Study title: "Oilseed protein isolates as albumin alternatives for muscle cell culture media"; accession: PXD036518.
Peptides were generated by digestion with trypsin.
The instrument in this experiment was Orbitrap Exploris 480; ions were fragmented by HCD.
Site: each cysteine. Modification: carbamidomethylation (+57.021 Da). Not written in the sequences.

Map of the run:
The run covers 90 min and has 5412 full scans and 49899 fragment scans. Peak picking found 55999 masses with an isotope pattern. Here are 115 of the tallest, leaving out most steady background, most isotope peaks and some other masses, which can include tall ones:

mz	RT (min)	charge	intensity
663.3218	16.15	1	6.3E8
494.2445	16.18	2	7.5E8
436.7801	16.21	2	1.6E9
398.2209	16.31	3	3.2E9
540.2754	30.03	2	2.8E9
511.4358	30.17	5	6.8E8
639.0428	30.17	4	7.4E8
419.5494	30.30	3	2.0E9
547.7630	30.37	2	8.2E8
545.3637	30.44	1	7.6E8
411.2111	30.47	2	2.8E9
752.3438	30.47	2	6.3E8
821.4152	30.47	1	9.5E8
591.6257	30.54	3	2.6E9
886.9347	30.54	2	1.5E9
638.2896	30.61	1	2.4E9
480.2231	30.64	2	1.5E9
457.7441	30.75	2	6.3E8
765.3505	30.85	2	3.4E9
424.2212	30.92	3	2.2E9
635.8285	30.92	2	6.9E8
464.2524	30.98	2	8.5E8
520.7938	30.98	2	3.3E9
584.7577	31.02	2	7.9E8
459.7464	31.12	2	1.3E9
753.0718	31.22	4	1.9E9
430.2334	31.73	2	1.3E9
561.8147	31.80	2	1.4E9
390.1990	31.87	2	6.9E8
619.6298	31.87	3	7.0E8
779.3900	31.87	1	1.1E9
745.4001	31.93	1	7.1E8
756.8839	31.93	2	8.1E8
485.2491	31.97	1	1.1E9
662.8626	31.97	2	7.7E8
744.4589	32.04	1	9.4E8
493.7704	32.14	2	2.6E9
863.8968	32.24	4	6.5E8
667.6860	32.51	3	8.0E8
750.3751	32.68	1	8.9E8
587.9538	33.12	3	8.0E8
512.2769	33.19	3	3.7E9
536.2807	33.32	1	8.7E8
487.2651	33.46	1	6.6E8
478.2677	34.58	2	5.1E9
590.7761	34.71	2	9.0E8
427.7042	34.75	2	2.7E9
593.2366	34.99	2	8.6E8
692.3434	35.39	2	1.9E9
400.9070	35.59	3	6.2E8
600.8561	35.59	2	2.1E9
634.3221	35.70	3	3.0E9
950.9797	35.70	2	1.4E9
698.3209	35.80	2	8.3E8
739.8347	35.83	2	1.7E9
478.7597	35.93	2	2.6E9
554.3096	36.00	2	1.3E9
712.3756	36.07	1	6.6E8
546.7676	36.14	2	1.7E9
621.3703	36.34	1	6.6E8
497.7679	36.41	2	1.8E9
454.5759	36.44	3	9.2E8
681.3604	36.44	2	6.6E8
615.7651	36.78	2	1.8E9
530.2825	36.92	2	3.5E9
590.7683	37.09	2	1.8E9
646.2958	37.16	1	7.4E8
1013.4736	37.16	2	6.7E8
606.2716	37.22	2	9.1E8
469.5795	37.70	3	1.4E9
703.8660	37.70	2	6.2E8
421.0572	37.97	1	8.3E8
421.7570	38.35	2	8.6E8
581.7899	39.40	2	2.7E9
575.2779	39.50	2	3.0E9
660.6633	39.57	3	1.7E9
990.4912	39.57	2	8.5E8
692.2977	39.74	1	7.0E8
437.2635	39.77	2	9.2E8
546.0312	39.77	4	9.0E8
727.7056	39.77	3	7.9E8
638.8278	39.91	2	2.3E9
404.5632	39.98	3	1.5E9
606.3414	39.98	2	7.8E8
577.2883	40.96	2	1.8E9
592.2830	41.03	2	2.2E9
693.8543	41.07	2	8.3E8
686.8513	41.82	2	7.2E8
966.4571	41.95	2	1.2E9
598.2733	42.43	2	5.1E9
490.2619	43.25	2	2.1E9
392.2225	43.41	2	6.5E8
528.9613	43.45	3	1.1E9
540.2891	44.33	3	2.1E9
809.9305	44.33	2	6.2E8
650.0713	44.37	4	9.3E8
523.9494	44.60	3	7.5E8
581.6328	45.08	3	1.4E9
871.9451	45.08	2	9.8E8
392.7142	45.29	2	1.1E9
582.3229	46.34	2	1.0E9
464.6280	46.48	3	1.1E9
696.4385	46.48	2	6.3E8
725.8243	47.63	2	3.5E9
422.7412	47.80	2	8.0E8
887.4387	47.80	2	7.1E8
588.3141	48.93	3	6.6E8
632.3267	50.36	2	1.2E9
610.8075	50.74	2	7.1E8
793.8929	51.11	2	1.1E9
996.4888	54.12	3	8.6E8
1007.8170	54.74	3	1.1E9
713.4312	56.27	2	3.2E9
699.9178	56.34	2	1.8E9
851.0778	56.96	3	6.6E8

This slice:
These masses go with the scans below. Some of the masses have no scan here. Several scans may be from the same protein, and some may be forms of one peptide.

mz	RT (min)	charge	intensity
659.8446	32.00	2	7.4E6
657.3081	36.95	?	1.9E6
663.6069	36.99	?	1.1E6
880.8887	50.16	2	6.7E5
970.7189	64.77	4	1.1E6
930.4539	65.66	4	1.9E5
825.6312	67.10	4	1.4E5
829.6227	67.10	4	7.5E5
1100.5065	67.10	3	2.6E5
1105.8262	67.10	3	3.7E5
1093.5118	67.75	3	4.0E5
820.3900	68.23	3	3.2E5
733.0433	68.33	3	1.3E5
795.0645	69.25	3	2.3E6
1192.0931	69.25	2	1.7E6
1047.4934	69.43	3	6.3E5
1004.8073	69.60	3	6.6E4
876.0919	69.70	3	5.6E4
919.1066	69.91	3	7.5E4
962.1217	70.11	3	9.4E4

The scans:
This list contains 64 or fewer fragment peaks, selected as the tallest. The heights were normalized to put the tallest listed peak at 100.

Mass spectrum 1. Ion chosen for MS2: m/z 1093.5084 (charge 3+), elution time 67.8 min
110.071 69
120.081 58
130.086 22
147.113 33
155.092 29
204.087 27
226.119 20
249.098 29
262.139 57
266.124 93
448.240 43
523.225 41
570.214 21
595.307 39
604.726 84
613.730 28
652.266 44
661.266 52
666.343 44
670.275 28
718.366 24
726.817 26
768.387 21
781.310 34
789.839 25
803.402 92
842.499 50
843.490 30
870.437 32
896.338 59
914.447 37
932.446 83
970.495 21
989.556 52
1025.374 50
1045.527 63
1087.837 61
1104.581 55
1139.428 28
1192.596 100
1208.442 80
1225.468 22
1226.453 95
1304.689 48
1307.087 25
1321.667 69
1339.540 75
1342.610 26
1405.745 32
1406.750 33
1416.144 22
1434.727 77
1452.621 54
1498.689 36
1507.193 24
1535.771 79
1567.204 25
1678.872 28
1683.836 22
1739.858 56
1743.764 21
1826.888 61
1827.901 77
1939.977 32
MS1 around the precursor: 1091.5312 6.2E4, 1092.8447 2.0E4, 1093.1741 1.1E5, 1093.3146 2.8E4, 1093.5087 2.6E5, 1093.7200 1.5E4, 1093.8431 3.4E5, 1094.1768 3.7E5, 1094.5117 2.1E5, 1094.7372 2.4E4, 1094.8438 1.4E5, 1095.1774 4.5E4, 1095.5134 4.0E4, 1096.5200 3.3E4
Assignments: 147.11: y1 +K, 262.14: y2 +D, 448.24: y4 +SV, 595.31: y5 +F, 666.34: y6 +A, 803.40: y7 +H, 932.45: y8 +E, 1045.53: y9 +L, 1192.60: y10 +F, 1434.73: y12 +LE, 1535.77: y13 +T, 768.39: y13++, 1739.86: y15 +GF, 870.44: y15++, 1826.89: y16 +S, 1939.98: y17 +L, 970.50: y17++, 1507.19: y27++, 266.12: b2 +HQ, 523.23: b4 +QE, 652.27: b5 +E, 781.31: b6 +E, 896.34: b7 +N(deam), 1025.37: b8 +E, 1139.43: b10 +GG, 570.21: b10++, 1226.45: b11 +S, 613.73: b11++, 1339.54: b12 +I, 670.28: b12++, 1452.62: b13 +L, 726.82: b13++, 1307.09: b23++, 1342.61: b24++ +A, 1416.14: b25++ +F, 130.09: y1-NH3, 1498.69: y27-NH3++, 249.10: b2-NH3, 1208.44: b11-H2O, 604.73: b11-H2O++, 661.27: b12-H2O++, 789.84: b15-H2O++, 1087.84: precursor-NH3+++, 110.07: Imm-H, 120.08: Imm-F, 1827.90: y16 iso1
Top candidate: HQQEEEN(deam)EGGSILSGFTLEFLEHAFSVDK, 0.99
Protein: Glycinin G1 (GY1, P04776)

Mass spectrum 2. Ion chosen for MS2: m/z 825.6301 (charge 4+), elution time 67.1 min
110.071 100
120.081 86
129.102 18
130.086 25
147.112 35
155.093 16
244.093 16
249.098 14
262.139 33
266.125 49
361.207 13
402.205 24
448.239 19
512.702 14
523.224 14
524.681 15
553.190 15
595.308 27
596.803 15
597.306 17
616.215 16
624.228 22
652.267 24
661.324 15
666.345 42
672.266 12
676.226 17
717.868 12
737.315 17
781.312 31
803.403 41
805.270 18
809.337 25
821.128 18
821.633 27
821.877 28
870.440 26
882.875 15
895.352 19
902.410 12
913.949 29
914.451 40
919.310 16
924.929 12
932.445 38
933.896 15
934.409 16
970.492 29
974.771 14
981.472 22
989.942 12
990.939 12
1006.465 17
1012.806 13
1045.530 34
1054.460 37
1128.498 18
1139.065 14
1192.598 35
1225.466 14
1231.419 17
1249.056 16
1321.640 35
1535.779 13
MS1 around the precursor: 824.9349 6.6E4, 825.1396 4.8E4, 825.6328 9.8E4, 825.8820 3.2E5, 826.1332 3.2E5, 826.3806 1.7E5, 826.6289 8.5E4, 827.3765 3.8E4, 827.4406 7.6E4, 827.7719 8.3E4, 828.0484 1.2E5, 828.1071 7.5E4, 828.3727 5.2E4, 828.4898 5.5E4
Compared with scan 1, this peptide measures about 20.99 Da heavier. Shared peaks include that scan's y6, y7, y8, y9, y10, y13, y15++ and y17++. Moved by the same mass, divided by the ion's charge: scan 1's b11++ to 624.23, b13++ to 737.32.
Assignments: 147.11: y1 +K, 262.14: y2 +D, 361.21: y3 +V, 448.24: y4 +S, 595.31: y5 +F, 666.35: y6 +A, 803.40: y7 +H, 402.21: y7++, 932.45: y8 +E, 1045.53: y9 +L, 1192.60: y10 +F, 596.80: y10++, 1321.64: y11 +E, 661.32: y11++, 717.87: y12++ +L, 1535.78: y13 +T, 870.44: y15++ +GF, 913.95: y16++ +S, 970.49: y17++ +L, 266.13: b2 +HQ, 523.22: b4 +QE, 652.27: b5 +E, 781.31: b6 +E, 895.35: b7 +N, 624.23: b11++, 737.32: b13++ +IL, 809.34: b15++ +SG, 882.88: b16++ +F, 989.94: b18++ +TL, 1054.46: b19++ +E, 1249.06: b22++ +FLE, 902.41: b24+++ +HA, 129.10: y1-H2O, 130.09: y1-NH3, 249.10: b2-NH3, 821.13: precursor-H2O++++, 244.09: int(EN), 110.07: Imm-H, 120.08: Imm-F, 597.31: y10++ iso1, 914.45: y16++ iso1
Top candidate: HQQEEENEGGSILSGFTLEFLEHAFSVDK, carrying a sodium ion in place of a proton (+21.982 Da) at an undetermined site, 0.90
Protein: Glycinin G1 (GY1, P04776)

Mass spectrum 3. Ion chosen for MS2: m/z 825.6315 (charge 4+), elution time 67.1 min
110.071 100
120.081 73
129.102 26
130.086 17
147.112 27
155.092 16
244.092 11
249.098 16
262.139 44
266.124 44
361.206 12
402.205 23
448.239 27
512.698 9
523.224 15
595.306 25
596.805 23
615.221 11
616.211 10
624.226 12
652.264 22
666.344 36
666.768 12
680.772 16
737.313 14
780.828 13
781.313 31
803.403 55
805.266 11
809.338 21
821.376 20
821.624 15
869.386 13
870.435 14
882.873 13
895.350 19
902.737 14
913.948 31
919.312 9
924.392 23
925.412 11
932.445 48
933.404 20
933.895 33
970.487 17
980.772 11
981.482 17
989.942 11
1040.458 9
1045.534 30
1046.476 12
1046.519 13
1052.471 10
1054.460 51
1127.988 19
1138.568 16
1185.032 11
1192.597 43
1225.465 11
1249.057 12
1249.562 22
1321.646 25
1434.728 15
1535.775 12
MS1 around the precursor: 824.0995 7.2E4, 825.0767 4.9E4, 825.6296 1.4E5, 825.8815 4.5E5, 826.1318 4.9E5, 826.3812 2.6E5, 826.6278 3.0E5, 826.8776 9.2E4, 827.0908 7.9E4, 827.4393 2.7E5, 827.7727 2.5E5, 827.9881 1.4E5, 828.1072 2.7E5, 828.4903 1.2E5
The same neutral mass and time as scan 2, whose y9, y10, y10++, y11, y13, y15++, y16++ and y17++ are here too. So it is probably the same peptide, although on its own this scan gives no match.
Assignments: none made
Top candidate: not identified

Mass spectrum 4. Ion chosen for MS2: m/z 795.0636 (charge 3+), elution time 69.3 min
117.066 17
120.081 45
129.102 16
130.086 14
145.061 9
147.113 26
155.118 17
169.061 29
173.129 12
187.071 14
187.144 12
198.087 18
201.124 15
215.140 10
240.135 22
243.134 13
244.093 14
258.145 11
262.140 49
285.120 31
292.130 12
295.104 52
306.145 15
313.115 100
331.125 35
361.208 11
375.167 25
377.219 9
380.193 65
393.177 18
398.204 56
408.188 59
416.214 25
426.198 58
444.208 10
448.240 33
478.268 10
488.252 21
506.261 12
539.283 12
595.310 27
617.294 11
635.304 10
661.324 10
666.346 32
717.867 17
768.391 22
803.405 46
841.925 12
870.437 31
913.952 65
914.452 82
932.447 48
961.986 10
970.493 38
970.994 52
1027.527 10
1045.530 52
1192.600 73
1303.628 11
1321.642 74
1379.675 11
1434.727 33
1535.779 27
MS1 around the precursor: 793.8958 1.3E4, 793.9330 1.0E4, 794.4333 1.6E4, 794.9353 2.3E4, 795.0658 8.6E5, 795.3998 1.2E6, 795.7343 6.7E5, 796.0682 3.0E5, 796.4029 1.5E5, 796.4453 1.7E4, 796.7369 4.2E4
Relative to scan 1, the neutral mass is about 895.33 Da lighter. Shared peaks include scan 1's y8, y9, y10, y12, y13, y13++, y15++ and y17++. Moved by the same mass: scan 1's b10 to 244.09 (b3 here), b11 to 331.13 (b4 here), b12 to 444.21 (b5 here).
Assignments: 147.11: y1 +K, 262.14: y2 +D, 361.21: y3 +V, 448.24: y4 +S, 595.31: y5 +F, 666.35: y6 +A, 803.41: y7 +H, 932.45: y8 +E, 1045.53: y9 +L, 1192.60: y10 +F, 1321.64: y11 +E, 661.32: y11++, 1434.73: y12 +L, 717.87: y12++, 1535.78: y13 +T, 768.39: y13++, 841.93: y14++ +F, 870.44: y15++ +G, 913.95: y16++ +S, 970.49: y17++ +L, 187.07: b2 +EG, 244.09: b3 +G, 331.13: b4 +S, 444.21: b5 +I, 129.10: y1-H2O, 130.09: y1-NH3, 1027.53: y9-H2O, 1303.63: y11-H2O, 961.99: y17-NH3++, 169.06: b2-H2O, 313.12: b4-H2O, 426.20: b5-H2O, 539.28: b6-H2O, 416.21: a5, 117.07: int(GS-CO), 145.06: int(GS), 173.13: int(SI-CO), 187.14: int(TL-CO), 201.12: int(SI), 215.14: int(TL), 240.14: int(GSI-H2O), 243.13: int(LE), 258.15: int(GSI), 292.13: int(SGF), 306.15: int(GFT), 380.19: int(LEH), 393.18: int(SGFT), 120.08: Imm-F, 914.45: y16++ iso1, 970.99: y17++ iso1
Top candidate: EGGSILSGFTLEFLEHAFSVDK, 0.99
Protein: Glycinin G1 (GY1, P04776)

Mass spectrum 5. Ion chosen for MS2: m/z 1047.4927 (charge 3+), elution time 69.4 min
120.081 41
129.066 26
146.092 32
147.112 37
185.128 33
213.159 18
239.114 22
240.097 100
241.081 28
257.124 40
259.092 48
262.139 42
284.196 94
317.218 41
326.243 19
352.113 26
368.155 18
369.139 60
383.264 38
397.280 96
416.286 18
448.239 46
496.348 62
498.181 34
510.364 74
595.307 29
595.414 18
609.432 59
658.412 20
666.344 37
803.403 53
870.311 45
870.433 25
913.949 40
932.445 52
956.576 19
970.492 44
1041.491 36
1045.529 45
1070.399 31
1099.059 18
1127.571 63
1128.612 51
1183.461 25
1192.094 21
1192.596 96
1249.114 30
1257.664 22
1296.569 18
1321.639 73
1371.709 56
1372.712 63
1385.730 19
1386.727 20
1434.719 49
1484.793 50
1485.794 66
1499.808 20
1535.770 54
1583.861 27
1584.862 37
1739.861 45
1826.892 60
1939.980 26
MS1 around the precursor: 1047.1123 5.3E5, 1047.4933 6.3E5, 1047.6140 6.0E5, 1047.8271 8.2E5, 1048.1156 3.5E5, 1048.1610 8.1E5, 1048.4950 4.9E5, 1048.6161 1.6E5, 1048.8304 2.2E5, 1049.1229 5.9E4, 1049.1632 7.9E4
Relative to scan 4, this peptide measures about 757.29 Da heavier. The peaks in common include that scan's y9, y10, y11, y12, y13, y15++, y16++ and y17++.
Assignments: 147.11: y1 +K, 262.14: y2 +D, 448.24: y4 +SV, 595.31: y5 +F, 666.34: y6 +A, 803.40: y7 +H, 932.45: y8 +E, 1045.53: y9 +L, 1192.60: y10 +F, 1321.64: y11 +E, 1434.72: y12 +L, 1535.77: y13 +T, 1739.86: y15 +GF, 870.43: y15++, 1826.89: y16 +S, 913.95: y16++, 1939.98: y17 +L, 970.49: y17++, 1099.06: y20++ +GSI, 1127.57: y21++ +G, 1192.09: y22++ +E, 1249.11: y23++ +N, 257.12: b2 +QQ, 239.11: b2-H2O, 240.10: b2-NH3, 368.16: b3-H2O, 369.14: b3-NH3, 498.18: b4-NH3, 870.31: b7-NH3, 1070.40: b10-H2O, 1296.57: b12-H2O, 1041.49: precursor-H2O+++, 241.08: int(EE-H2O), 259.09: int(EE), 120.08: Imm-F
Top candidate: QQEEENEGGSILSGFTLEFLEHAFSVDK, 0.99
Protein: Glycinin G1 (GY1, P04776)

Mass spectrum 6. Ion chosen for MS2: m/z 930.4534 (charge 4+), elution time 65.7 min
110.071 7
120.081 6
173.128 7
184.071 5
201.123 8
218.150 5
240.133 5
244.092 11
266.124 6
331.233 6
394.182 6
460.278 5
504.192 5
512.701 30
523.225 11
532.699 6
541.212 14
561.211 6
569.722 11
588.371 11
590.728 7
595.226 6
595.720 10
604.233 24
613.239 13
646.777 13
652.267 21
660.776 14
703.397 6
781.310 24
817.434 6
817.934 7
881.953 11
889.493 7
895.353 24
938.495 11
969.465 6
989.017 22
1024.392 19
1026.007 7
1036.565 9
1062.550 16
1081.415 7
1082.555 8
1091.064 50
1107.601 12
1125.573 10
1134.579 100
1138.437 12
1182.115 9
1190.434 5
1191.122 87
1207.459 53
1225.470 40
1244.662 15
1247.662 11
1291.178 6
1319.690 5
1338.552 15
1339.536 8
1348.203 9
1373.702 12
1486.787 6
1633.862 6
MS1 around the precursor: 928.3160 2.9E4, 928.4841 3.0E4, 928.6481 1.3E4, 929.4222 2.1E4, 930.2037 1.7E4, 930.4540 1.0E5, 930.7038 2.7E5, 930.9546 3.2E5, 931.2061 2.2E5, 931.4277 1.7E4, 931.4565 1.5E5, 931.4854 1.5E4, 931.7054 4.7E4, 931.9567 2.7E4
Against scan 1, the neutral mass is about 440.28 Da heavier. The peaks in common include scan 1's b2, b4, b5 and b6.
Assignments: 218.15: y2 +AK, 331.23: y3 +I, 460.28: y4 +Q(deam), 588.37: y5 +K, 703.40: y6 +D, 889.49: y8 +SV, 1036.57: y9 +F, 1107.60: y10 +A, 1244.66: y11 +H, 1373.70: y12 +E, 1486.79: y13 +L, 1633.86: y14 +F, 817.43: y14++, 881.95: y15++ +E, 938.50: y16++ +L, 989.02: y17++ +T, 1062.55: y18++ +F, 1091.06: y19++ +G, 1134.58: y20++ +S, 1191.12: y21++ +L, 1247.66: y22++ +I, 1291.18: y23++ +S, 1319.69: y24++ +G, 1348.20: y25++ +G, 266.12: b2 +HQ, 394.18: b3 +Q, 523.23: b4 +E, 652.27: b5 +E, 781.31: b6 +E, 895.35: b7 +N, 1024.39: b8 +E, 512.70: b8++, 1081.42: b9 +G, 541.21: b9++, 1138.44: b10 +G, 569.72: b10++, 1225.47: b11 +S, 613.24: b11++, 1338.55: b12 +I, 201.12: y2-NH3, 1082.56: y19-NH3++, 1125.57: y20-H2O++, 1182.12: y21-H2O++, 504.19: b8-NH3++, 532.70: b9-NH3++, 561.21: b10-NH3++, 1207.46: b11-H2O, 604.23: b11-H2O++, 660.78: b12-H2O++, 244.09: int(EN), 110.07: Imm-H, 120.08: Imm-F, 817.93: y14++ iso1
Top candidate: HQQEEENEGGSILSGFTLEFLEHAFSVDKQ(deam)IAK, 0.98
Protein: Glycinin G1 (GY1, P04776)

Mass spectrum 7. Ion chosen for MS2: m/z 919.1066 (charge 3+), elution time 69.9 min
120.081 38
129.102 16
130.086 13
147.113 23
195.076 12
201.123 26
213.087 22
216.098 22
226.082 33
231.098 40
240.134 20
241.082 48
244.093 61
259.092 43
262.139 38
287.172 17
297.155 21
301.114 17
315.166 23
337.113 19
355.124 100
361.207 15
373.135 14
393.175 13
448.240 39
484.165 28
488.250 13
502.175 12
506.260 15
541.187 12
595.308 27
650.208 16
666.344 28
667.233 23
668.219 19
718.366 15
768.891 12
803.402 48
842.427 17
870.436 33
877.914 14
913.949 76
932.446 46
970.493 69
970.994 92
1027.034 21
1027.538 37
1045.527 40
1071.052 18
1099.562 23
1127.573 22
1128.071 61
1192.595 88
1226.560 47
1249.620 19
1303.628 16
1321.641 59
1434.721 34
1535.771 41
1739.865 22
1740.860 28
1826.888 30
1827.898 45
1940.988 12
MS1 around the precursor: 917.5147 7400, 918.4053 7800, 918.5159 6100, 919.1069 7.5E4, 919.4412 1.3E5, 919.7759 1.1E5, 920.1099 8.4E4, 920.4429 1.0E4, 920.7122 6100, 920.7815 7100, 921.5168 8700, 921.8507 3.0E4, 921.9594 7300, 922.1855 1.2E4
Relative to scan 4, this peptide measures about 372.13 Da heavier. Recurring here: scan 4's y9, y10, y11, y12, y13, y15++, y16++ and y17++.
Assignments: 147.11: y1 +K, 262.14: y2 +D, 361.21: y3 +V, 448.24: y4 +S, 595.31: y5 +F, 666.34: y6 +A, 803.40: y7 +H, 932.45: y8 +E, 1045.53: y9 +L, 1192.60: y10 +F, 1321.64: y11 +E, 1434.72: y12 +L, 1535.77: y13 +T, 1739.87: y15 +GF, 870.44: y15++, 1826.89: y16 +S, 913.95: y16++, 970.49: y17++ +L, 1027.03: y18++ +I, 1127.57: y21++ +GGS, 259.09: b2 +EE, 373.14: b3 +N, 502.18: b4 +E, 129.10: y1-H2O, 130.09: y1-NH3, 1303.63: y11-H2O, 241.08: b2-H2O, 355.12: b3-H2O, 484.17: b4-H2O, 541.19: b5-H2O, 231.10: a2, 201.12: int(SI), 216.10: int(EN-CO), 226.08: int(EN-H2O), 244.09: int(EN), 301.11: int(NEG), 315.17: int(GGSI), 393.18: int(SGFT), 120.08: Imm-F, 970.99: y17++ iso1, 1027.54: y18++ iso1, 1740.86: y15 iso1, 1827.90: y16 iso1
Top candidate: EENEGGSILSGFTLEFLEHAFSVDK, 0.99
Protein: Glycinin G1 (GY1, P04776)

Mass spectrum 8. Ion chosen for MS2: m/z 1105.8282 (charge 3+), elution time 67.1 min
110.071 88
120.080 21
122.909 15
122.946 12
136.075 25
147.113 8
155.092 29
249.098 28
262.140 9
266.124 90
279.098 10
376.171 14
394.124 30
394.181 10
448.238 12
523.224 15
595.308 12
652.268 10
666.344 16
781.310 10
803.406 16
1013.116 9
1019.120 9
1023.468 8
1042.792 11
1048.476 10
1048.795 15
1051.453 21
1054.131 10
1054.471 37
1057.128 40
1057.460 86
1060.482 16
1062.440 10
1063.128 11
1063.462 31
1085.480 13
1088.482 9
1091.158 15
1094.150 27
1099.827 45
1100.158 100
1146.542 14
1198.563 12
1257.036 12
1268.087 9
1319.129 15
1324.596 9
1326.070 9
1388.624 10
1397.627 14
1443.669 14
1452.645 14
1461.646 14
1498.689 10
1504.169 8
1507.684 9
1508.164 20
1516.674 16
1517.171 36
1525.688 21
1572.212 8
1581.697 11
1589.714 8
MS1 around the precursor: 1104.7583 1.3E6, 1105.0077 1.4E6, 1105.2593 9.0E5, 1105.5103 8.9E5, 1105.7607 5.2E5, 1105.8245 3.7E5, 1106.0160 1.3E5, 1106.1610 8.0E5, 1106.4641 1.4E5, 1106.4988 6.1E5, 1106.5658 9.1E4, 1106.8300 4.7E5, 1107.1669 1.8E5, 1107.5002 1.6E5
Against scan 2, the neutral mass is about 15.97 Da heavier. Recurring here: that scan's b5, b6, y1, y2, y4, y5, y6 and y7. Shifted by that mass, divided by the ion's charge: scan 2's b19++ to 1062.44, b22++ to 1257.04.
Assignments: 147.11: y1 +K, 262.14: y2 +D, 448.24: y4 +SV, 595.31: y5 +F, 666.34: y6 +A, 803.41: y7 +H, 1146.54: y21++, 1268.09: y23++ +NE, 1461.65: y26++ +EEE, 1525.69: y27++ +Q, 1589.71: y28++ +Q, 266.12: b2 +HQ, 394.18: b3 +Q, 523.22: b4 +E, 652.27: b5 +E, 781.31: b6 +E, 1062.44: b19++, 1257.04: b22++ +FLE, 1388.62: y25-NH3++, 1452.65: y26-H2O++, 1516.67: y27-H2O++, 1517.17: y27-NH3++, 249.10: b2-NH3, 376.17: b3-H2O, 1099.83: precursor-H2O+++, 1100.16: precursor-NH3+++, 110.07: Imm-H, 120.08: Imm-F
Top candidate: HQQEEENEGGSILSGFTLEFLEHAFSVDK, carrying a calcium ion in place of two protons (+37.947 Da) at an undetermined site, 0.90
Protein: Glycinin G1 (GY1, P04776)

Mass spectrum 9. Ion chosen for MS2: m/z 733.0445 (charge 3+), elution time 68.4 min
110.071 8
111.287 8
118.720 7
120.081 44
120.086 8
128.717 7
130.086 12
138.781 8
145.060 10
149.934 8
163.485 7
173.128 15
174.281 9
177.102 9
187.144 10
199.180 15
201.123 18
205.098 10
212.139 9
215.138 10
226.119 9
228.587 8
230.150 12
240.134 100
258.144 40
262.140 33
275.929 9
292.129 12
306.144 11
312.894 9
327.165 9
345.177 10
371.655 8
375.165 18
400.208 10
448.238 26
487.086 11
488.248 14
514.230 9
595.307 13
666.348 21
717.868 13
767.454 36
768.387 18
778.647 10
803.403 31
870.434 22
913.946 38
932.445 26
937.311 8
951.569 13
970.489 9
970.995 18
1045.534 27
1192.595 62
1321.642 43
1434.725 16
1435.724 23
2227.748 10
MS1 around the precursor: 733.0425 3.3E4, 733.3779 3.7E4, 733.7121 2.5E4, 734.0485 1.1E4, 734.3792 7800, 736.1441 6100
Against scan 4, the neutral mass is about 186.06 Da lighter. The peaks in common include scan 4's y10, y11, y12, y12++, y13++, y15++, y16++ and y17++. Moved by the same mass: scan 4's b5 to 258.14 (b3 here).
Assignments: 262.14: y2 +DK, 448.24: y4 +SV, 595.31: y5 +F, 666.35: y6 +A, 803.40: y7 +H, 932.45: y8 +E, 1045.53: y9 +L, 1192.60: y10 +F, 1321.64: y11 +E, 1434.73: y12 +L, 717.87: y12++, 768.39: y13++ +T, 870.43: y15++ +GF, 913.95: y16++ +S, 970.49: y17++ +L, 145.06: b2 +GS, 258.14: b3 +I, 130.09: y1-NH3, 240.13: b3-H2O, 230.15: a3, 173.13: int(SI-CO), 177.10: int(GF-CO), 187.14: int(TL-CO), 201.12: int(SI), 205.10: int(GF), 215.14: int(TL), 292.13: int(SGF), 306.14: int(GFT), 110.07: Imm-H, 120.08: Imm-F, 971.00: y17++ iso1, 1435.72: y12 iso1
Top candidate: GSILSGFTLEFLEHAFSVDK, 0.99
Protein: Glycinin G1 (GY1, P04776)

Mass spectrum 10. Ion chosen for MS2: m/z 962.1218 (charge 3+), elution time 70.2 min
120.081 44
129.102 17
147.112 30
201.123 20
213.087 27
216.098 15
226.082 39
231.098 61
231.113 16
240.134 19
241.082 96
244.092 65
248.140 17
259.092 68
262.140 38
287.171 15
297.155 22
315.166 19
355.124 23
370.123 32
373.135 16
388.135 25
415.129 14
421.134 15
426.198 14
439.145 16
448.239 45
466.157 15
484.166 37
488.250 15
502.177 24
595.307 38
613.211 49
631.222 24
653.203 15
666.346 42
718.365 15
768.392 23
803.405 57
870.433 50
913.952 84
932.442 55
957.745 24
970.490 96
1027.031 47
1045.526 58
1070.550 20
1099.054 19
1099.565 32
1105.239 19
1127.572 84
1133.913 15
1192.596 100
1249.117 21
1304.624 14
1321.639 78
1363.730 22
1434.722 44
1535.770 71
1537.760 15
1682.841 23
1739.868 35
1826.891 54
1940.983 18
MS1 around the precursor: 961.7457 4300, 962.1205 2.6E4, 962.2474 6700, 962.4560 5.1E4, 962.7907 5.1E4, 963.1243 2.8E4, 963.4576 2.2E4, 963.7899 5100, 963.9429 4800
Compared with scan 7, the neutral mass is about 129.05 Da heavier. Recurring here: that scan's y13, y15, y15++, y16, y16++, y17++, y18++ and y21++. Shifted by that mass: scan 7's b3 to 502.18 (b4 here), b4 to 631.22 (b5 here).
Assignments: 147.11: y1 +K, 262.14: y2 +D, 448.24: y4 +SV, 595.31: y5 +F, 666.35: y6 +A, 803.41: y7 +H, 932.44: y8 +E, 1045.53: y9 +L, 1192.60: y10 +F, 1321.64: y11 +E, 1434.72: y12 +L, 1535.77: y13 +T, 768.39: y13++, 1682.84: y14 +F, 1739.87: y15 +G, 870.43: y15++, 1826.89: y16 +S, 913.95: y16++, 970.49: y17++ +L, 1027.03: y18++ +I, 1070.55: y19++ +S, 1099.05: y20++ +G, 1127.57: y21++ +G, 1249.12: y23++ +NE, 259.09: b2 +EE, 388.14: b3 +E, 502.18: b4 +N, 631.22: b5 +E, 129.10: y1-H2O, 1304.62: y11-NH3, 241.08: b2-H2O, 370.12: b3-H2O, 484.17: b4-H2O, 613.21: b5-H2O, 231.10: a2, 201.12: int(SI), 216.10: int(EN-CO), 226.08: int(EN-H2O), 244.09: int(EN), 315.17: int(GGSI), 355.12: int(EEN-H2O), 373.14: int(EEN), 120.08: Imm-F, 1099.57: y20++ iso1
Top candidate: EEENEGGSILSGFTLEFLEHAFSVDK, 0.99
Protein: Glycinin G1 (GY1, P04776)

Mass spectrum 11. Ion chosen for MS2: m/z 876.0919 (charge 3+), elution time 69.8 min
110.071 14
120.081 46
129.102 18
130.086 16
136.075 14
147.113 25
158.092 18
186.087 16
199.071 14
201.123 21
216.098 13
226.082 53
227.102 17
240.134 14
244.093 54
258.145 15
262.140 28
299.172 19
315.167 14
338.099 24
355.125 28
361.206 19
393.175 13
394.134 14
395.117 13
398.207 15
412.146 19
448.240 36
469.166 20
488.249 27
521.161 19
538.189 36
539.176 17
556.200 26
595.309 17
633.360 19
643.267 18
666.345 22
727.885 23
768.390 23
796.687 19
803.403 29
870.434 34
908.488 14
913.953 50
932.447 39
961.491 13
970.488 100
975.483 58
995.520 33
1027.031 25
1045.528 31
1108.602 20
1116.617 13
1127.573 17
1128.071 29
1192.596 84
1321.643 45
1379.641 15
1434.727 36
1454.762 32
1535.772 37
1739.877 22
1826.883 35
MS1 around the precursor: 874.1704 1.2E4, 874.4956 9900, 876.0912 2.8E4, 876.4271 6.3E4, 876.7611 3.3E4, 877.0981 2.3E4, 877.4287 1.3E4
Relative to scan 7, the neutral mass is about 129.04 Da lighter. Shared peaks include that scan's y13, y15, y15++, y16, y16++, y17++, y18++ and y21++. Shifted by that mass: that scan's b3 to 244.09 (b2 here).
Assignments: 147.11: y1 +K, 262.14: y2 +D, 361.21: y3 +V, 448.24: y4 +S, 595.31: y5 +F, 666.35: y6 +A, 803.40: y7 +H, 932.45: y8 +E, 1045.53: y9 +L, 1192.60: y10 +F, 1321.64: y11 +E, 1434.73: y12 +L, 1535.77: y13 +T, 768.39: y13++, 1739.88: y15 +GF, 870.43: y15++, 1826.88: y16 +S, 913.95: y16++, 970.49: y17++ +L, 1027.03: y18++ +I, 1127.57: y21++ +GGS, 244.09: b2 +EN, 129.10: y1-H2O, 130.09: y1-NH3, 961.49: y17-H2O++, 226.08: b2-H2O, 355.13: b3-H2O, 412.15: b4-H2O, 469.17: b5-H2O, 556.20: b6-H2O, 216.10: a2, 201.12: int(SI), 240.13: int(GSI-H2O), 258.15: int(GSI), 315.17: int(GGSI), 393.18: int(SGFT), 110.07: Imm-H, 120.08: Imm-F, 1128.07: y21++ iso1
Top candidate: ENEGGSILSGFTLEFLEHAFSVDK, 0.99
Protein: Glycinin G1 (GY1, P04776)

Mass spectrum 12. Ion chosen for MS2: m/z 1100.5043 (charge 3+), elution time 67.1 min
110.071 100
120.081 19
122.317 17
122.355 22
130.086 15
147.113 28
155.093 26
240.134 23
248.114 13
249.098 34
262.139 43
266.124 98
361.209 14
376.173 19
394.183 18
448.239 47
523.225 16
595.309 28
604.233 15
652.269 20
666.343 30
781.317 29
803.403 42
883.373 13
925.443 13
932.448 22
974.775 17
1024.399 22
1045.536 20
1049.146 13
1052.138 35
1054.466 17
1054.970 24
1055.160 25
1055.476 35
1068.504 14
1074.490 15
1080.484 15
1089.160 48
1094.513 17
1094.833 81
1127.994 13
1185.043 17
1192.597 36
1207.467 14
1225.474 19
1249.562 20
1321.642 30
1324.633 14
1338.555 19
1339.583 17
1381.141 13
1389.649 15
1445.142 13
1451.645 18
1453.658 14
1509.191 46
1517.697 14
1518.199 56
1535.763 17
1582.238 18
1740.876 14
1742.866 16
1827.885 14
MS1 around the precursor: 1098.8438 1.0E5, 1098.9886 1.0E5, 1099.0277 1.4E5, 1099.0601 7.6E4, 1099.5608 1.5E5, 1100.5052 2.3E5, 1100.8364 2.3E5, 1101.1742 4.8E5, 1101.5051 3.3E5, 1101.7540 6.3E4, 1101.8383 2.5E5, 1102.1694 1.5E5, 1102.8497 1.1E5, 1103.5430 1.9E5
The same neutral mass and time as scan 2, whose y5, y6, y7, y8, y9, y10, y11 and y13 recur. So it is probably the same peptide, though this scan can't settle it alone.
Assignments: none made
Top candidate: unidentified

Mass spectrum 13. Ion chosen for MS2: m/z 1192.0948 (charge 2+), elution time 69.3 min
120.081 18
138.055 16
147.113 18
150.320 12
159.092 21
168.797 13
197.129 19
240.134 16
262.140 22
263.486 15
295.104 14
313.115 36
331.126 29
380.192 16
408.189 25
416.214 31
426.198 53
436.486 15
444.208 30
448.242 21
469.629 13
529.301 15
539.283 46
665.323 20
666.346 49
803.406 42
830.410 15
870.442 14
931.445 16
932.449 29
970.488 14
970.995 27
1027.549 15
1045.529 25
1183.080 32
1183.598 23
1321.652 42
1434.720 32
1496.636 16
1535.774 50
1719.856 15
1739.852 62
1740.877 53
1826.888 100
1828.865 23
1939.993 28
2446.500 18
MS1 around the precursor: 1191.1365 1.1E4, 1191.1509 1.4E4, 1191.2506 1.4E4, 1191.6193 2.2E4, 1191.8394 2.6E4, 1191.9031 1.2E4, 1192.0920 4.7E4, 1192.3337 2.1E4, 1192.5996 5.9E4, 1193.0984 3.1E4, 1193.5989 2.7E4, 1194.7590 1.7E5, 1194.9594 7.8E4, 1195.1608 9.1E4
The same neutral mass as scan 4, at another charge and at about the same time. Shared peaks include that scan's y7, y8, y9, y11, y12, y13, y15++ and y17++.
Assignments: 147.11: y1 +K, 262.14: y2 +D, 448.24: y4 +SV, 666.35: y6 +AF, 803.41: y7 +H, 932.45: y8 +E, 1045.53: y9 +L, 1321.65: y11 +EF, 1434.72: y12 +L, 1535.77: y13 +T, 1739.85: y15 +GF, 870.44: y15++, 1826.89: y16 +S, 1939.99: y17 +L, 970.49: y17++, 331.13: b4, 444.21: b5 +I, 313.12: b4-H2O, 426.20: b5-H2O, 539.28: b6-H2O, 830.41: b9-H2O, 931.45: b10-H2O, 416.21: a5, 1183.08: precursor-H2O++, 1183.60: precursor-NH3++, 380.19: int(LEH), 120.08: Imm-F, 971.00: y17++ iso1
Top candidate: EGGSILSGFTLEFLEHAFSVDK, 0.99
Protein: Glycinin G1 (GY1, P04776)

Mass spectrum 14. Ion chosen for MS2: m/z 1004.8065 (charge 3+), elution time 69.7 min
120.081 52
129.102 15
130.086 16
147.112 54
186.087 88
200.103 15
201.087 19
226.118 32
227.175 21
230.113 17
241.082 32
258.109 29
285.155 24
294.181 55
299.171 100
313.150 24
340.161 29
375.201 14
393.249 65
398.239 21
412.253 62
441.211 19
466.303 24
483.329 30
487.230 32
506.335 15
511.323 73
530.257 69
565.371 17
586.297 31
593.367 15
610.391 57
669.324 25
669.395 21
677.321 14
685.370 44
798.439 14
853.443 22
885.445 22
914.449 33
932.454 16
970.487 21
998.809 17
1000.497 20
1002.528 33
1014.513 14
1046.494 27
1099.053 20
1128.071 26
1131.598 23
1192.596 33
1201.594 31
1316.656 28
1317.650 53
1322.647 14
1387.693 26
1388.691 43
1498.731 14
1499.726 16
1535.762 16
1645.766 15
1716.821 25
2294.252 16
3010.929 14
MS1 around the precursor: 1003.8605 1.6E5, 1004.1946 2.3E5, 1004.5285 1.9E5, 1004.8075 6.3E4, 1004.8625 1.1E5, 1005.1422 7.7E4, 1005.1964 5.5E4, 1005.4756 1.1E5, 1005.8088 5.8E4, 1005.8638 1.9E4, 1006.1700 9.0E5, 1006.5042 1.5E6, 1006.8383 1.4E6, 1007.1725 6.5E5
Against scan 10, this peptide measures about 128.05 Da heavier. Shared peaks include that scan's y1, y8, y10, y13, y17++ and y20++.
Assignments: 147.11: y1 +K, 932.45: y8, 1192.60: y10 +FL, 1535.76: y13 +TLE, 970.49: y17++, 1099.05: y20++ +GSI, 258.11: b2 +QE, 129.10: y1-H2O, 130.09: y1-NH3, 914.45: y8-H2O, 241.08: b2-NH3, 230.11: a2, 998.81: precursor-H2O+++, 120.08: Imm-F
Top candidate: QEEENEGGSILSGFTLEFLEHAFSVDK, 0.90
Protein: Glycinin G1 (GY1, P04776)

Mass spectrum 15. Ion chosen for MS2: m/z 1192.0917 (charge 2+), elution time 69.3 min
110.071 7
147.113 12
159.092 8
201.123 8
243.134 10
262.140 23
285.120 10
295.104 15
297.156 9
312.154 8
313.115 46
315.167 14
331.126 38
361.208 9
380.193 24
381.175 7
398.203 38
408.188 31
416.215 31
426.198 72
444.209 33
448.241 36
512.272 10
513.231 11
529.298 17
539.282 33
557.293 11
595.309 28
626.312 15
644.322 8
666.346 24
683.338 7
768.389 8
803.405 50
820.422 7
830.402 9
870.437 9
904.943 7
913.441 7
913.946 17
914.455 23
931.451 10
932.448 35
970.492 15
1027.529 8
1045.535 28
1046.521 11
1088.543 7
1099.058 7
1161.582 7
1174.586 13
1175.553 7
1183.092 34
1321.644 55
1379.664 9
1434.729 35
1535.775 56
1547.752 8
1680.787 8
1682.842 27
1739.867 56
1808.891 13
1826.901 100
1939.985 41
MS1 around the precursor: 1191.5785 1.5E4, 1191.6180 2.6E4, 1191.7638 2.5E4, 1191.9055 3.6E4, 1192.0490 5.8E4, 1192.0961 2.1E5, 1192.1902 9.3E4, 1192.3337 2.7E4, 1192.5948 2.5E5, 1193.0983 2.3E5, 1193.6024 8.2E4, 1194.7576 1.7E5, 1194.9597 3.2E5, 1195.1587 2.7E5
The same neutral mass as scan 4, at another charge and at about the same time. The peaks in common include that scan's y9, y11, y12, y13, y13++, y15++, y16++ and y17++.
Assignments: 147.11: y1 +K, 262.14: y2 +D, 361.21: y3 +V, 448.24: y4 +S, 595.31: y5 +F, 666.35: y6 +A, 803.41: y7 +H, 932.45: y8 +E, 1045.54: y9 +L, 1321.64: y11 +EF, 1434.73: y12 +L, 1535.78: y13 +T, 768.39: y13++, 1682.84: y14 +F, 1739.87: y15 +G, 870.44: y15++, 1826.90: y16 +S, 913.95: y16++, 1939.99: y17 +L, 970.49: y17++, 1099.06: y20++ +GSI, 331.13: b4, 444.21: b5 +I, 557.29: b6 +L, 644.32: b7 +S, 1027.53: y9-H2O, 1174.59: y10-H2O, 1808.89: y16-H2O, 904.94: y16-H2O++, 313.12: b4-H2O, 426.20: b5-H2O, 539.28: b6-H2O, 626.31: b7-H2O, 683.34: b8-H2O, 830.40: b9-H2O, 931.45: b10-H2O, 416.22: a5, 529.30: a6, 1183.09: precursor-H2O++, 201.12: int(SI), 243.13: int(LE), 315.17: int(GGSI), 380.19: int(LEH), 110.07: Imm-H, 914.46: y16++ iso1
Top candidate: EGGSILSGFTLEFLEHAFSVDK, 0.98
Protein: Glycinin G1 (GY1, P04776)

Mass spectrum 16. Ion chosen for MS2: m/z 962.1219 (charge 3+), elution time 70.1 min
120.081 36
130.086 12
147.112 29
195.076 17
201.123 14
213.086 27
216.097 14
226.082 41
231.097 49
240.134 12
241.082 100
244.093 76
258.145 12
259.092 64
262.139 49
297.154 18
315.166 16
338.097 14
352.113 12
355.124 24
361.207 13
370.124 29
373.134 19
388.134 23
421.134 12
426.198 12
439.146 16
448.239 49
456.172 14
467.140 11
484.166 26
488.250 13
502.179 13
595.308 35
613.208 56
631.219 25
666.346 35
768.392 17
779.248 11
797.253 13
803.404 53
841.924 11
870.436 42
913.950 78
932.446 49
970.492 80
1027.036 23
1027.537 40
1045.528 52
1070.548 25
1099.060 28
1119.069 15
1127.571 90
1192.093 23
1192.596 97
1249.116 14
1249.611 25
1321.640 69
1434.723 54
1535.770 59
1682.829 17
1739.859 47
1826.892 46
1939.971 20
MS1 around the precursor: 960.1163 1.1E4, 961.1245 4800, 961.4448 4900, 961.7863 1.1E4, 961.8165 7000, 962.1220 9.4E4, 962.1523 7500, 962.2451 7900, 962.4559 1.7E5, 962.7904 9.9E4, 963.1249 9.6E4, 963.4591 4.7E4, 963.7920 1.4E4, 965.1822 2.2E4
The same precursor as scan 10 and at about the same time. Shared peaks include scan 10's y16, y16++, y17++, y18++, y19++, y20++, y21++ and y23++.
Assignments: 147.11: y1 +K, 262.14: y2 +D, 361.21: y3 +V, 448.24: y4 +S, 595.31: y5 +F, 666.35: y6 +A, 803.40: y7 +H, 932.45: y8 +E, 1045.53: y9 +L, 1192.60: y10 +F, 1321.64: y11 +E, 1434.72: y12 +L, 1535.77: y13 +T, 768.39: y13++, 1682.83: y14 +F, 841.92: y14++, 1739.86: y15 +G, 870.44: y15++, 1826.89: y16 +S, 913.95: y16++, 1939.97: y17 +L, 970.49: y17++, 1027.04: y18++ +I, 1070.55: y19++ +S, 1099.06: y20++ +G, 1127.57: y21++ +G, 1192.09: y22++ +E, 1249.12: y23++ +N, 259.09: b2 +EE, 388.13: b3 +E, 502.18: b4 +N, 631.22: b5 +E, 130.09: y1-NH3, 241.08: b2-H2O, 370.12: b3-H2O, 484.17: b4-H2O, 613.21: b5-H2O, 231.10: a2, 201.12: int(SI), 216.10: int(EN-CO), 226.08: int(EN-H2O), 240.13: int(GSI-H2O), 244.09: int(EN), 258.15: int(GSI), 315.17: int(GGSI), 355.12: int(EEN-H2O), 373.13: int(EEN), 120.08: Imm-F, 1027.54: y18++ iso1, 1249.61: y23++ iso1
Top candidate: EEENEGGSILSGFTLEFLEHAFSVDK, 0.99
Protein: Glycinin G1 (GY1, P04776)

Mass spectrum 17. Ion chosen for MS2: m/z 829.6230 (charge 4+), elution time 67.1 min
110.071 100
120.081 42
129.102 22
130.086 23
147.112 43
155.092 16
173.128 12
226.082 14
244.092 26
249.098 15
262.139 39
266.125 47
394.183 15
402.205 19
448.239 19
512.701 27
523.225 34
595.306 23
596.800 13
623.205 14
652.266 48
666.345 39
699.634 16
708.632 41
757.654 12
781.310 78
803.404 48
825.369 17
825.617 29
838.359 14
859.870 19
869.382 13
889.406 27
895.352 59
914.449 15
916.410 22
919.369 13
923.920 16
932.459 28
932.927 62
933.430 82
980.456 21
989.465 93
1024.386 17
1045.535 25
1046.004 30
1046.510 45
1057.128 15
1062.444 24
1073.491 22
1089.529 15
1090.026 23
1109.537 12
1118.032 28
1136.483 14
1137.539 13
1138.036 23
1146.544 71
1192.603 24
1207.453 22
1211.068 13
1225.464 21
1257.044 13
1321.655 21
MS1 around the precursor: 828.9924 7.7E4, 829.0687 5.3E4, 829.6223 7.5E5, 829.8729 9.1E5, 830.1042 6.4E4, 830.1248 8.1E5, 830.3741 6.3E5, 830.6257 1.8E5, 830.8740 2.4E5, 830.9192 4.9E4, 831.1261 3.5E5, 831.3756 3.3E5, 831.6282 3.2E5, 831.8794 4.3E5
Same neutral mass as scan 8, at another charge and at about the same time. Recurring here: that scan's b22++, y1, y2, y4, y5, y6, y7 and y21++.
Assignments: 147.11: y1 +K, 262.14: y2 +D, 448.24: y4 +SV, 595.31: y5 +F, 666.35: y6 +A, 803.40: y7 +H, 402.21: y7++, 1045.54: y9 +LE, 1192.60: y10 +F, 596.80: y10++, 889.41: y15++, 932.93: y16++ +S, 989.47: y17++ +L, 1046.00: y18++ +I, 1089.53: y19++ +S, 1118.03: y20++ +G, 1146.54: y21++ +G, 1211.07: y22++ +E, 266.13: b2 +HQ, 394.18: b3 +Q, 523.23: b4 +E, 652.27: b5 +E, 781.31: b6 +E, 895.35: b7 +N, 1024.39: b8 +E, 512.70: b8++, 1225.46: b11 +GGS, 1062.44: b19++, 1257.04: b22++ +FLE, 1057.13: b28+++, 129.10: y1-H2O, 130.09: y1-NH3, 923.92: y16-H2O++, 980.46: y17-H2O++, 1137.54: y21-H2O++, 1138.04: y21-NH3++, 249.10: b2-NH3, 1207.45: b11-H2O, 825.37: precursor-NH3++++, 226.08: int(EN-H2O), 244.09: int(EN), 110.07: Imm-H, 120.08: Imm-F, 825.62: precursor-NH3++++ iso1, 933.43: y16++ iso1, 1046.51: y18++ iso1, 1090.03: y19++ iso1
Top candidate: HQQEEENEGGSILSGFTLEFLEHAFSVDK plus a calcium ion in place of two protons (+37.947 Da), site not determined, 0.90
Protein: Glycinin G1 (GY1, P04776)

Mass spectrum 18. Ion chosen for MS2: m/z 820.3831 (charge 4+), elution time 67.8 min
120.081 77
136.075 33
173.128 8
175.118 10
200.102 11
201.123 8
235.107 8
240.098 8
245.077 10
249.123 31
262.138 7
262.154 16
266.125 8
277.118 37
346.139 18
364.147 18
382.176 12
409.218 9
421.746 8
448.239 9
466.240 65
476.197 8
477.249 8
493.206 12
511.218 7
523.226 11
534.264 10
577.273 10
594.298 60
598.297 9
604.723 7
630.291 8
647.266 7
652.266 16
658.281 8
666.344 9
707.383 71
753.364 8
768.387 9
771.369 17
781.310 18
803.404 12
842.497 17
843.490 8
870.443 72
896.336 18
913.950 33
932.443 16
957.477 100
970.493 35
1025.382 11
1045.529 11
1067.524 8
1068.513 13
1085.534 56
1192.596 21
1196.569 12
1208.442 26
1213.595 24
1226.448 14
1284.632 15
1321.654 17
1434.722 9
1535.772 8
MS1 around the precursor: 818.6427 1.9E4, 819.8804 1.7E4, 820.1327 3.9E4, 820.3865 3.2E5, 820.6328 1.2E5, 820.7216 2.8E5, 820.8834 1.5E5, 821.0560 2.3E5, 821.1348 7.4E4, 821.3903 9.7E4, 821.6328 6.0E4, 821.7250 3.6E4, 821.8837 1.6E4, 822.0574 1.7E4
Same neutral mass as scan 1, in a different charge state and at about the same time. The peaks in common include that scan's y8, y9, y10, y12, y13, y13++, y15++ and y17++.
Assignments: 262.14: y2 +DK, 448.24: y4 +SV, 666.34: y6 +AF, 803.40: y7 +H, 932.44: y8 +E, 1045.53: y9 +L, 1192.60: y10 +F, 1434.72: y12 +LE, 1535.77: y13 +T, 768.39: y13++, 870.44: y15++ +GF, 913.95: y16++ +S, 970.49: y17++ +L, 266.13: b2 +HQ, 523.23: b4 +QE, 652.27: b5 +E, 781.31: b6 +E, 896.34: b7 +N(deam), 1025.38: b8 +E, 1226.45: b11 +GGS, 1208.44: b11-H2O, 604.72: b11-H2O++, 120.08: Imm-F
Top candidate: HQQEEEN(deam)EGGSILSGFTLEFLEHAFSVDK, 0.99
Protein: Glycinin G1 (GY1, P04776)

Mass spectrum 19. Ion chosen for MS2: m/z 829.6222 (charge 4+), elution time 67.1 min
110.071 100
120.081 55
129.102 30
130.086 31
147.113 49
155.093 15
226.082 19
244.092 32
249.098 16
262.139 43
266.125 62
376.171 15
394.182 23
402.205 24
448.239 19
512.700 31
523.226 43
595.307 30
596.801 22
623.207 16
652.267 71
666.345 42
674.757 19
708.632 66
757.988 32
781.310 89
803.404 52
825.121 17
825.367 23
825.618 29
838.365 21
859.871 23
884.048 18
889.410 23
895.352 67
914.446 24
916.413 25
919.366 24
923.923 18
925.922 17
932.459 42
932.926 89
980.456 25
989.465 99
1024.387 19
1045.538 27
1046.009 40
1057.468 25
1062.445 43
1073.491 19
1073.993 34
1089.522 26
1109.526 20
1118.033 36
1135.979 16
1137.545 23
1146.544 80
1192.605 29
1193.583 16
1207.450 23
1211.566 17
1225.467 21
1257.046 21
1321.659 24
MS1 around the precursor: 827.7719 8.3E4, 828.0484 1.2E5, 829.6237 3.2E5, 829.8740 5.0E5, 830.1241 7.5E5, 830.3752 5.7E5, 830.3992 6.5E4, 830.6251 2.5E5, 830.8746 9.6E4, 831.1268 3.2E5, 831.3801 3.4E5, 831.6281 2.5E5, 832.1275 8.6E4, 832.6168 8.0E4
Same neutral mass as scan 8, at another charge and at about the same time. Recurring here: that scan's b22++, y1, y2, y4, y5, y6, y7 and y21++.
Assignments: 147.11: y1 +K, 262.14: y2 +D, 448.24: y4 +SV, 595.31: y5 +F, 666.35: y6 +A, 803.40: y7 +H, 402.21: y7++, 1045.54: y9 +LE, 1192.61: y10 +F, 596.80: y10++, 889.41: y15++, 932.93: y16++ +S, 989.47: y17++ +L, 1046.01: y18++ +I, 1089.52: y19++ +S, 1118.03: y20++ +G, 1146.54: y21++ +G, 266.13: b2 +HQ, 394.18: b3 +Q, 523.23: b4 +E, 652.27: b5 +E, 781.31: b6 +E, 895.35: b7 +N, 1024.39: b8 +E, 512.70: b8++, 1225.47: b11 +GGS, 1062.45: b19++, 1135.98: b20++ +F, 1257.05: b22++ +LE, 884.05: b23+++ +H, 129.10: y1-H2O, 130.09: y1-NH3, 923.92: y16-H2O++, 980.46: y17-H2O++, 1109.53: y20-NH3++, 1137.55: y21-H2O++, 249.10: b2-NH3, 376.17: b3-H2O, 1207.45: b11-H2O, 825.12: precursor-H2O++++, 825.37: precursor-NH3++++, 226.08: int(EN-H2O), 244.09: int(EN), 110.07: Imm-H, 120.08: Imm-F, 825.62: precursor-NH3++++ iso1
Top candidate: HQQEEENEGGSILSGFTLEFLEHAFSVDK with a calcium ion in place of two protons (+37.947 Da) (unlocalised), 0.90
Protein: Glycinin G1 (GY1, P04776)

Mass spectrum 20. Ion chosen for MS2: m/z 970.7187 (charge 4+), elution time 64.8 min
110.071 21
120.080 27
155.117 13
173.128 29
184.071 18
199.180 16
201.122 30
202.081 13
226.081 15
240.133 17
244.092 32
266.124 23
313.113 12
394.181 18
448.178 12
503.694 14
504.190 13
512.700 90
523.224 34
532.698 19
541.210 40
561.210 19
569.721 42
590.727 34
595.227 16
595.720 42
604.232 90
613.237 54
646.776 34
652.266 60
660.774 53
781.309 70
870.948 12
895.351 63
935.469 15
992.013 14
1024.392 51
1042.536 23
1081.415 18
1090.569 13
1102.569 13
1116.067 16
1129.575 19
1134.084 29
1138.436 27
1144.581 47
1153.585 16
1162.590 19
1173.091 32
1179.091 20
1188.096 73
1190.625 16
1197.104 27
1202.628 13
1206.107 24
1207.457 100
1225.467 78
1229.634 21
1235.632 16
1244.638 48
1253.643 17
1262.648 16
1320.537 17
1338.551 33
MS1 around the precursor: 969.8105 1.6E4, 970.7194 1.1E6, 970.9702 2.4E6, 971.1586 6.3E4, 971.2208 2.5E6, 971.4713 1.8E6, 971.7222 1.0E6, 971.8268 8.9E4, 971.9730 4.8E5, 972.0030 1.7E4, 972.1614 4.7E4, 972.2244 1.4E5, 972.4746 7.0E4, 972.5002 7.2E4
Assignments: none made
Top candidate: not identified

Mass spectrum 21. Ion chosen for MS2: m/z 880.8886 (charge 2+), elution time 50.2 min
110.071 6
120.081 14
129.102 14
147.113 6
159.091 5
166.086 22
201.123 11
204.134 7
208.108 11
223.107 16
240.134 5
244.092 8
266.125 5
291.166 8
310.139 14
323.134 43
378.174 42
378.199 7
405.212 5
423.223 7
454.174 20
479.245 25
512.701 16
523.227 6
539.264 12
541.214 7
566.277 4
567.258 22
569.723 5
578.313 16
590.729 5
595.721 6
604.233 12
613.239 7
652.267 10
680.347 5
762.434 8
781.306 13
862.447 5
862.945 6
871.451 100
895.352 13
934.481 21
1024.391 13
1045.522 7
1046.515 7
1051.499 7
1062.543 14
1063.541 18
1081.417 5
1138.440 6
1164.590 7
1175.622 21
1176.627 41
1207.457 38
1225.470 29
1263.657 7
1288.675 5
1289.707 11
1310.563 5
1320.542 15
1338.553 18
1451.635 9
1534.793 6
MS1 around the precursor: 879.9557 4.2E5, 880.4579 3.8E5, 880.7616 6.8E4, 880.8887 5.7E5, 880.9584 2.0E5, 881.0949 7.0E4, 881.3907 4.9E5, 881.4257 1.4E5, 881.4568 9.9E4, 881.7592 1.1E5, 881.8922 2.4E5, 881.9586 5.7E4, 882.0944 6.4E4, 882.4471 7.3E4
Relative to scan 18, the neutral mass is about 1517.74 Da lighter. Recurring here: that scan's b2, b4, b5 and b6.
Assignments: 166.09: y1 +F, 223.11: y2 +G, 310.14: y3 +S, 423.22: y4 +L, 266.13: b2 +HQ, 523.23: b4 +QE, 652.27: b5 +E, 781.31: b6 +E, 895.35: b7 +N, 1024.39: b8 +E, 512.70: b8++, 1081.42: b9 +G, 541.21: b9++, 1138.44: b10 +G, 569.72: b10++, 1225.47: b11 +S, 613.24: b11++, 1338.55: b12 +I, 1451.64: b13 +L, 405.21: y4-H2O, 1207.46: b11-H2O, 604.23: b11-H2O++, 1320.54: b12-H2O, 1310.56: a12, 244.09: int(EGG), 110.07: Imm-H, 120.08: Imm-F
Top candidate: HQQEEENEGGSILSGF, 0.99
Protein: Glycinin G1 (GY1, P04776)

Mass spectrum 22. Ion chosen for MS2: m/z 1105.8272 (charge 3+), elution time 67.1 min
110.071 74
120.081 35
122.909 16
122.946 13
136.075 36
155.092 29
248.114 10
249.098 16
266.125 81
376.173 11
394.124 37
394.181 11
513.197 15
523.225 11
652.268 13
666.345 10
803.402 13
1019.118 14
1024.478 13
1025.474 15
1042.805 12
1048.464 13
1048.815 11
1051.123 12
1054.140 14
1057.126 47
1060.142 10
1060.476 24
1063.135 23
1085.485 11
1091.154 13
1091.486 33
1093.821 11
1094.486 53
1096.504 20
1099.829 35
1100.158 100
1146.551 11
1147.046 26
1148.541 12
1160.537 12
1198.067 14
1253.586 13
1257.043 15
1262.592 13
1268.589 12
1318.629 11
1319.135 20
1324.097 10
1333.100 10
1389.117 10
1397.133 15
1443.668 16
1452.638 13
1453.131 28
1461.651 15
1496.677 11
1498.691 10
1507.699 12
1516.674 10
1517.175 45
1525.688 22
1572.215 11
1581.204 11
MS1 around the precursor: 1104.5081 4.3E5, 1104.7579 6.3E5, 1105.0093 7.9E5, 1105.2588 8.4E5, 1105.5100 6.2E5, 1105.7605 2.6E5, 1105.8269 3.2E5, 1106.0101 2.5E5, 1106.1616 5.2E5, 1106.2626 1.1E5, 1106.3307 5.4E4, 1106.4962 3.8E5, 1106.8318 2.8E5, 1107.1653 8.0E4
Assignments: 666.35: y6, 803.40: y7 +H, 1146.55: y21++, 1397.13: y25++, 1461.65: y26++ +E, 1525.69: y27++ +Q, 1060.14: y28+++ +Q, 266.13: b2 +HQ, 394.18: b3 +Q, 523.23: b4 +E, 652.27: b5 +E, 1257.04: b22++, 1324.10: y24-NH3++, 1452.64: y26-H2O++, 1453.13: y26-NH3++, 1516.67: y27-H2O++, 1517.18: y27-NH3++, 1581.20: y28-NH3++, 248.11: b2-H2O, 249.10: b2-NH3, 376.17: b3-H2O, 1099.83: precursor-H2O+++, 1100.16: precursor-NH3+++, 110.07: Imm-H, 120.08: Imm-F, 1060.48: y28+++ iso1, 1147.05: y21++ iso1
Top candidate: HQQEEENEGGSILSGFTLEFLEHAFSVDK plus a calcium ion in place of two protons (+37.947 Da), site not determined, 0.40
Protein: Glycinin G1 (GY1, P04776), if the peptide is right

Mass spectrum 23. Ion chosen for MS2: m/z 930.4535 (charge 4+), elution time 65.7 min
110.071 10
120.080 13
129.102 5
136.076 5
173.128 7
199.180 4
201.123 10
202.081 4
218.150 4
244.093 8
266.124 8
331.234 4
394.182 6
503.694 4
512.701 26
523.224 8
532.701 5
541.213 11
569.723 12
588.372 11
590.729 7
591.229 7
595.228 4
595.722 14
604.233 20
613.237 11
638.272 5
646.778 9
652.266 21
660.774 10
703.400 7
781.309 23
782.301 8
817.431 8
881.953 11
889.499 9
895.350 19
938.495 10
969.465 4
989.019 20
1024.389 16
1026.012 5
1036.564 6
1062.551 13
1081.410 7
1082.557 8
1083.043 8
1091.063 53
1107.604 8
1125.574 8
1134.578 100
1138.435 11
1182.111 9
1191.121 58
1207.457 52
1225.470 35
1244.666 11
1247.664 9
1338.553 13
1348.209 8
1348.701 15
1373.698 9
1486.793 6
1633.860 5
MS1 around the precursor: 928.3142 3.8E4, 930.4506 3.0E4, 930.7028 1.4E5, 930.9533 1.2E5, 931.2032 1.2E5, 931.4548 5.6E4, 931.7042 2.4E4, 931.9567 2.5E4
The same precursor as scan 6 and at about the same time. The peaks in common include that scan's y16++, y17++, y18++, y19++, y20++, y21++, y22++ and y25++.
Assignments: 218.15: y2 +AK, 331.23: y3 +I, 588.37: y5 +KQ(deam), 703.40: y6 +D, 889.50: y8 +SV, 1036.56: y9 +F, 1107.60: y10 +A, 1244.67: y11 +H, 1373.70: y12 +E, 1486.79: y13 +L, 1633.86: y14 +F, 817.43: y14++, 881.95: y15++ +E, 938.50: y16++ +L, 989.02: y17++ +T, 1062.55: y18++ +F, 1091.06: y19++ +G, 1134.58: y20++ +S, 1191.12: y21++ +L, 1247.66: y22++ +I, 1348.21: y25++ +GGS, 266.12: b2 +HQ, 394.18: b3 +Q, 523.22: b4 +E, 652.27: b5 +E, 781.31: b6 +E, 895.35: b7 +N, 1024.39: b8 +E, 512.70: b8++, 1081.41: b9 +G, 541.21: b9++, 1138.44: b10 +G, 569.72: b10++, 1225.47: b11 +S, 613.24: b11++, 1338.55: b12 +I, 129.10: y1-H2O, 201.12: y2-NH3, 1082.56: y19-NH3++, 1125.57: y20-H2O++, 1182.11: y21-H2O++, 503.69: b8-H2O++, 532.70: b9-NH3++, 1207.46: b11-H2O, 604.23: b11-H2O++, 660.77: b12-H2O++, 202.08: int(GGS), 244.09: int(EN), 110.07: Imm-H, 120.08: Imm-F, 1348.70: y25++ iso1
Top candidate: HQQEEENEGGSILSGFTLEFLEHAFSVDKQ(deam)IAK, 0.85
Protein: Glycinin G1 (GY1, P04776)

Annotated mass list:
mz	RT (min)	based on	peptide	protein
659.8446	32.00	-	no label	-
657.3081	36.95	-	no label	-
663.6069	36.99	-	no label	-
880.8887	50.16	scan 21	HQQEEENEGGSILSGF	GY1
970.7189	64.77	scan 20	no label	-
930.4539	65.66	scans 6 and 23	HQQEEENEGGSILSGFTLEFLEHAFSVDKQ(deam)IAK	GY1
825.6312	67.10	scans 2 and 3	HQQEEENEGGSILSGFTLEFLEHAFSVDK with a sodium ion in place of a proton (+21.982 Da); the site is not settled	GY1
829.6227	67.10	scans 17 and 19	HQQEEENEGGSILSGFTLEFLEHAFSVDK with a calcium ion in place of two protons (+37.947 Da); the site is not settled	GY1
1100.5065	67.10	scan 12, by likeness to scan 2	HQQEEENEGGSILSGFTLEFLEHAFSVDK with a sodium ion in place of a proton (+21.982 Da) (unlocalised)	GY1
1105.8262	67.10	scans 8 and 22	HQQEEENEGGSILSGFTLEFLEHAFSVDK + a calcium ion in place of two protons (+37.947 Da) (site open)	GY1
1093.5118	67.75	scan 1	HQQEEEN(deam)EGGSILSGFTLEFLEHAFSVDK	GY1
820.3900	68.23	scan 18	HQQEEEN(deam)EGGSILSGFTLEFLEHAFSVDK	GY1
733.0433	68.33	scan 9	GSILSGFTLEFLEHAFSVDK	GY1
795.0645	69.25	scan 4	EGGSILSGFTLEFLEHAFSVDK	GY1
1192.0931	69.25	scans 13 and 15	EGGSILSGFTLEFLEHAFSVDK	GY1
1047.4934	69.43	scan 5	QQEEENEGGSILSGFTLEFLEHAFSVDK	GY1
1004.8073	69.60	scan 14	QEEENEGGSILSGFTLEFLEHAFSVDK	GY1
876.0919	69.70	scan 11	ENEGGSILSGFTLEFLEHAFSVDK	GY1
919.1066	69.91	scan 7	EENEGGSILSGFTLEFLEHAFSVDK	GY1
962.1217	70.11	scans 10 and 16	EEENEGGSILSGFTLEFLEHAFSVDK	GY1

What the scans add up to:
- Scans 1, 2, 4, 5, 6, 7, 8, 9, 10, 11, 13, 14, 15, 16, 17, 18, 19, 21 and 23: 10 peptides of Glycinin G1 (GY1, P04776). These scans cover residues 209-241 of its 495 residues. Scan 22 may belong here too.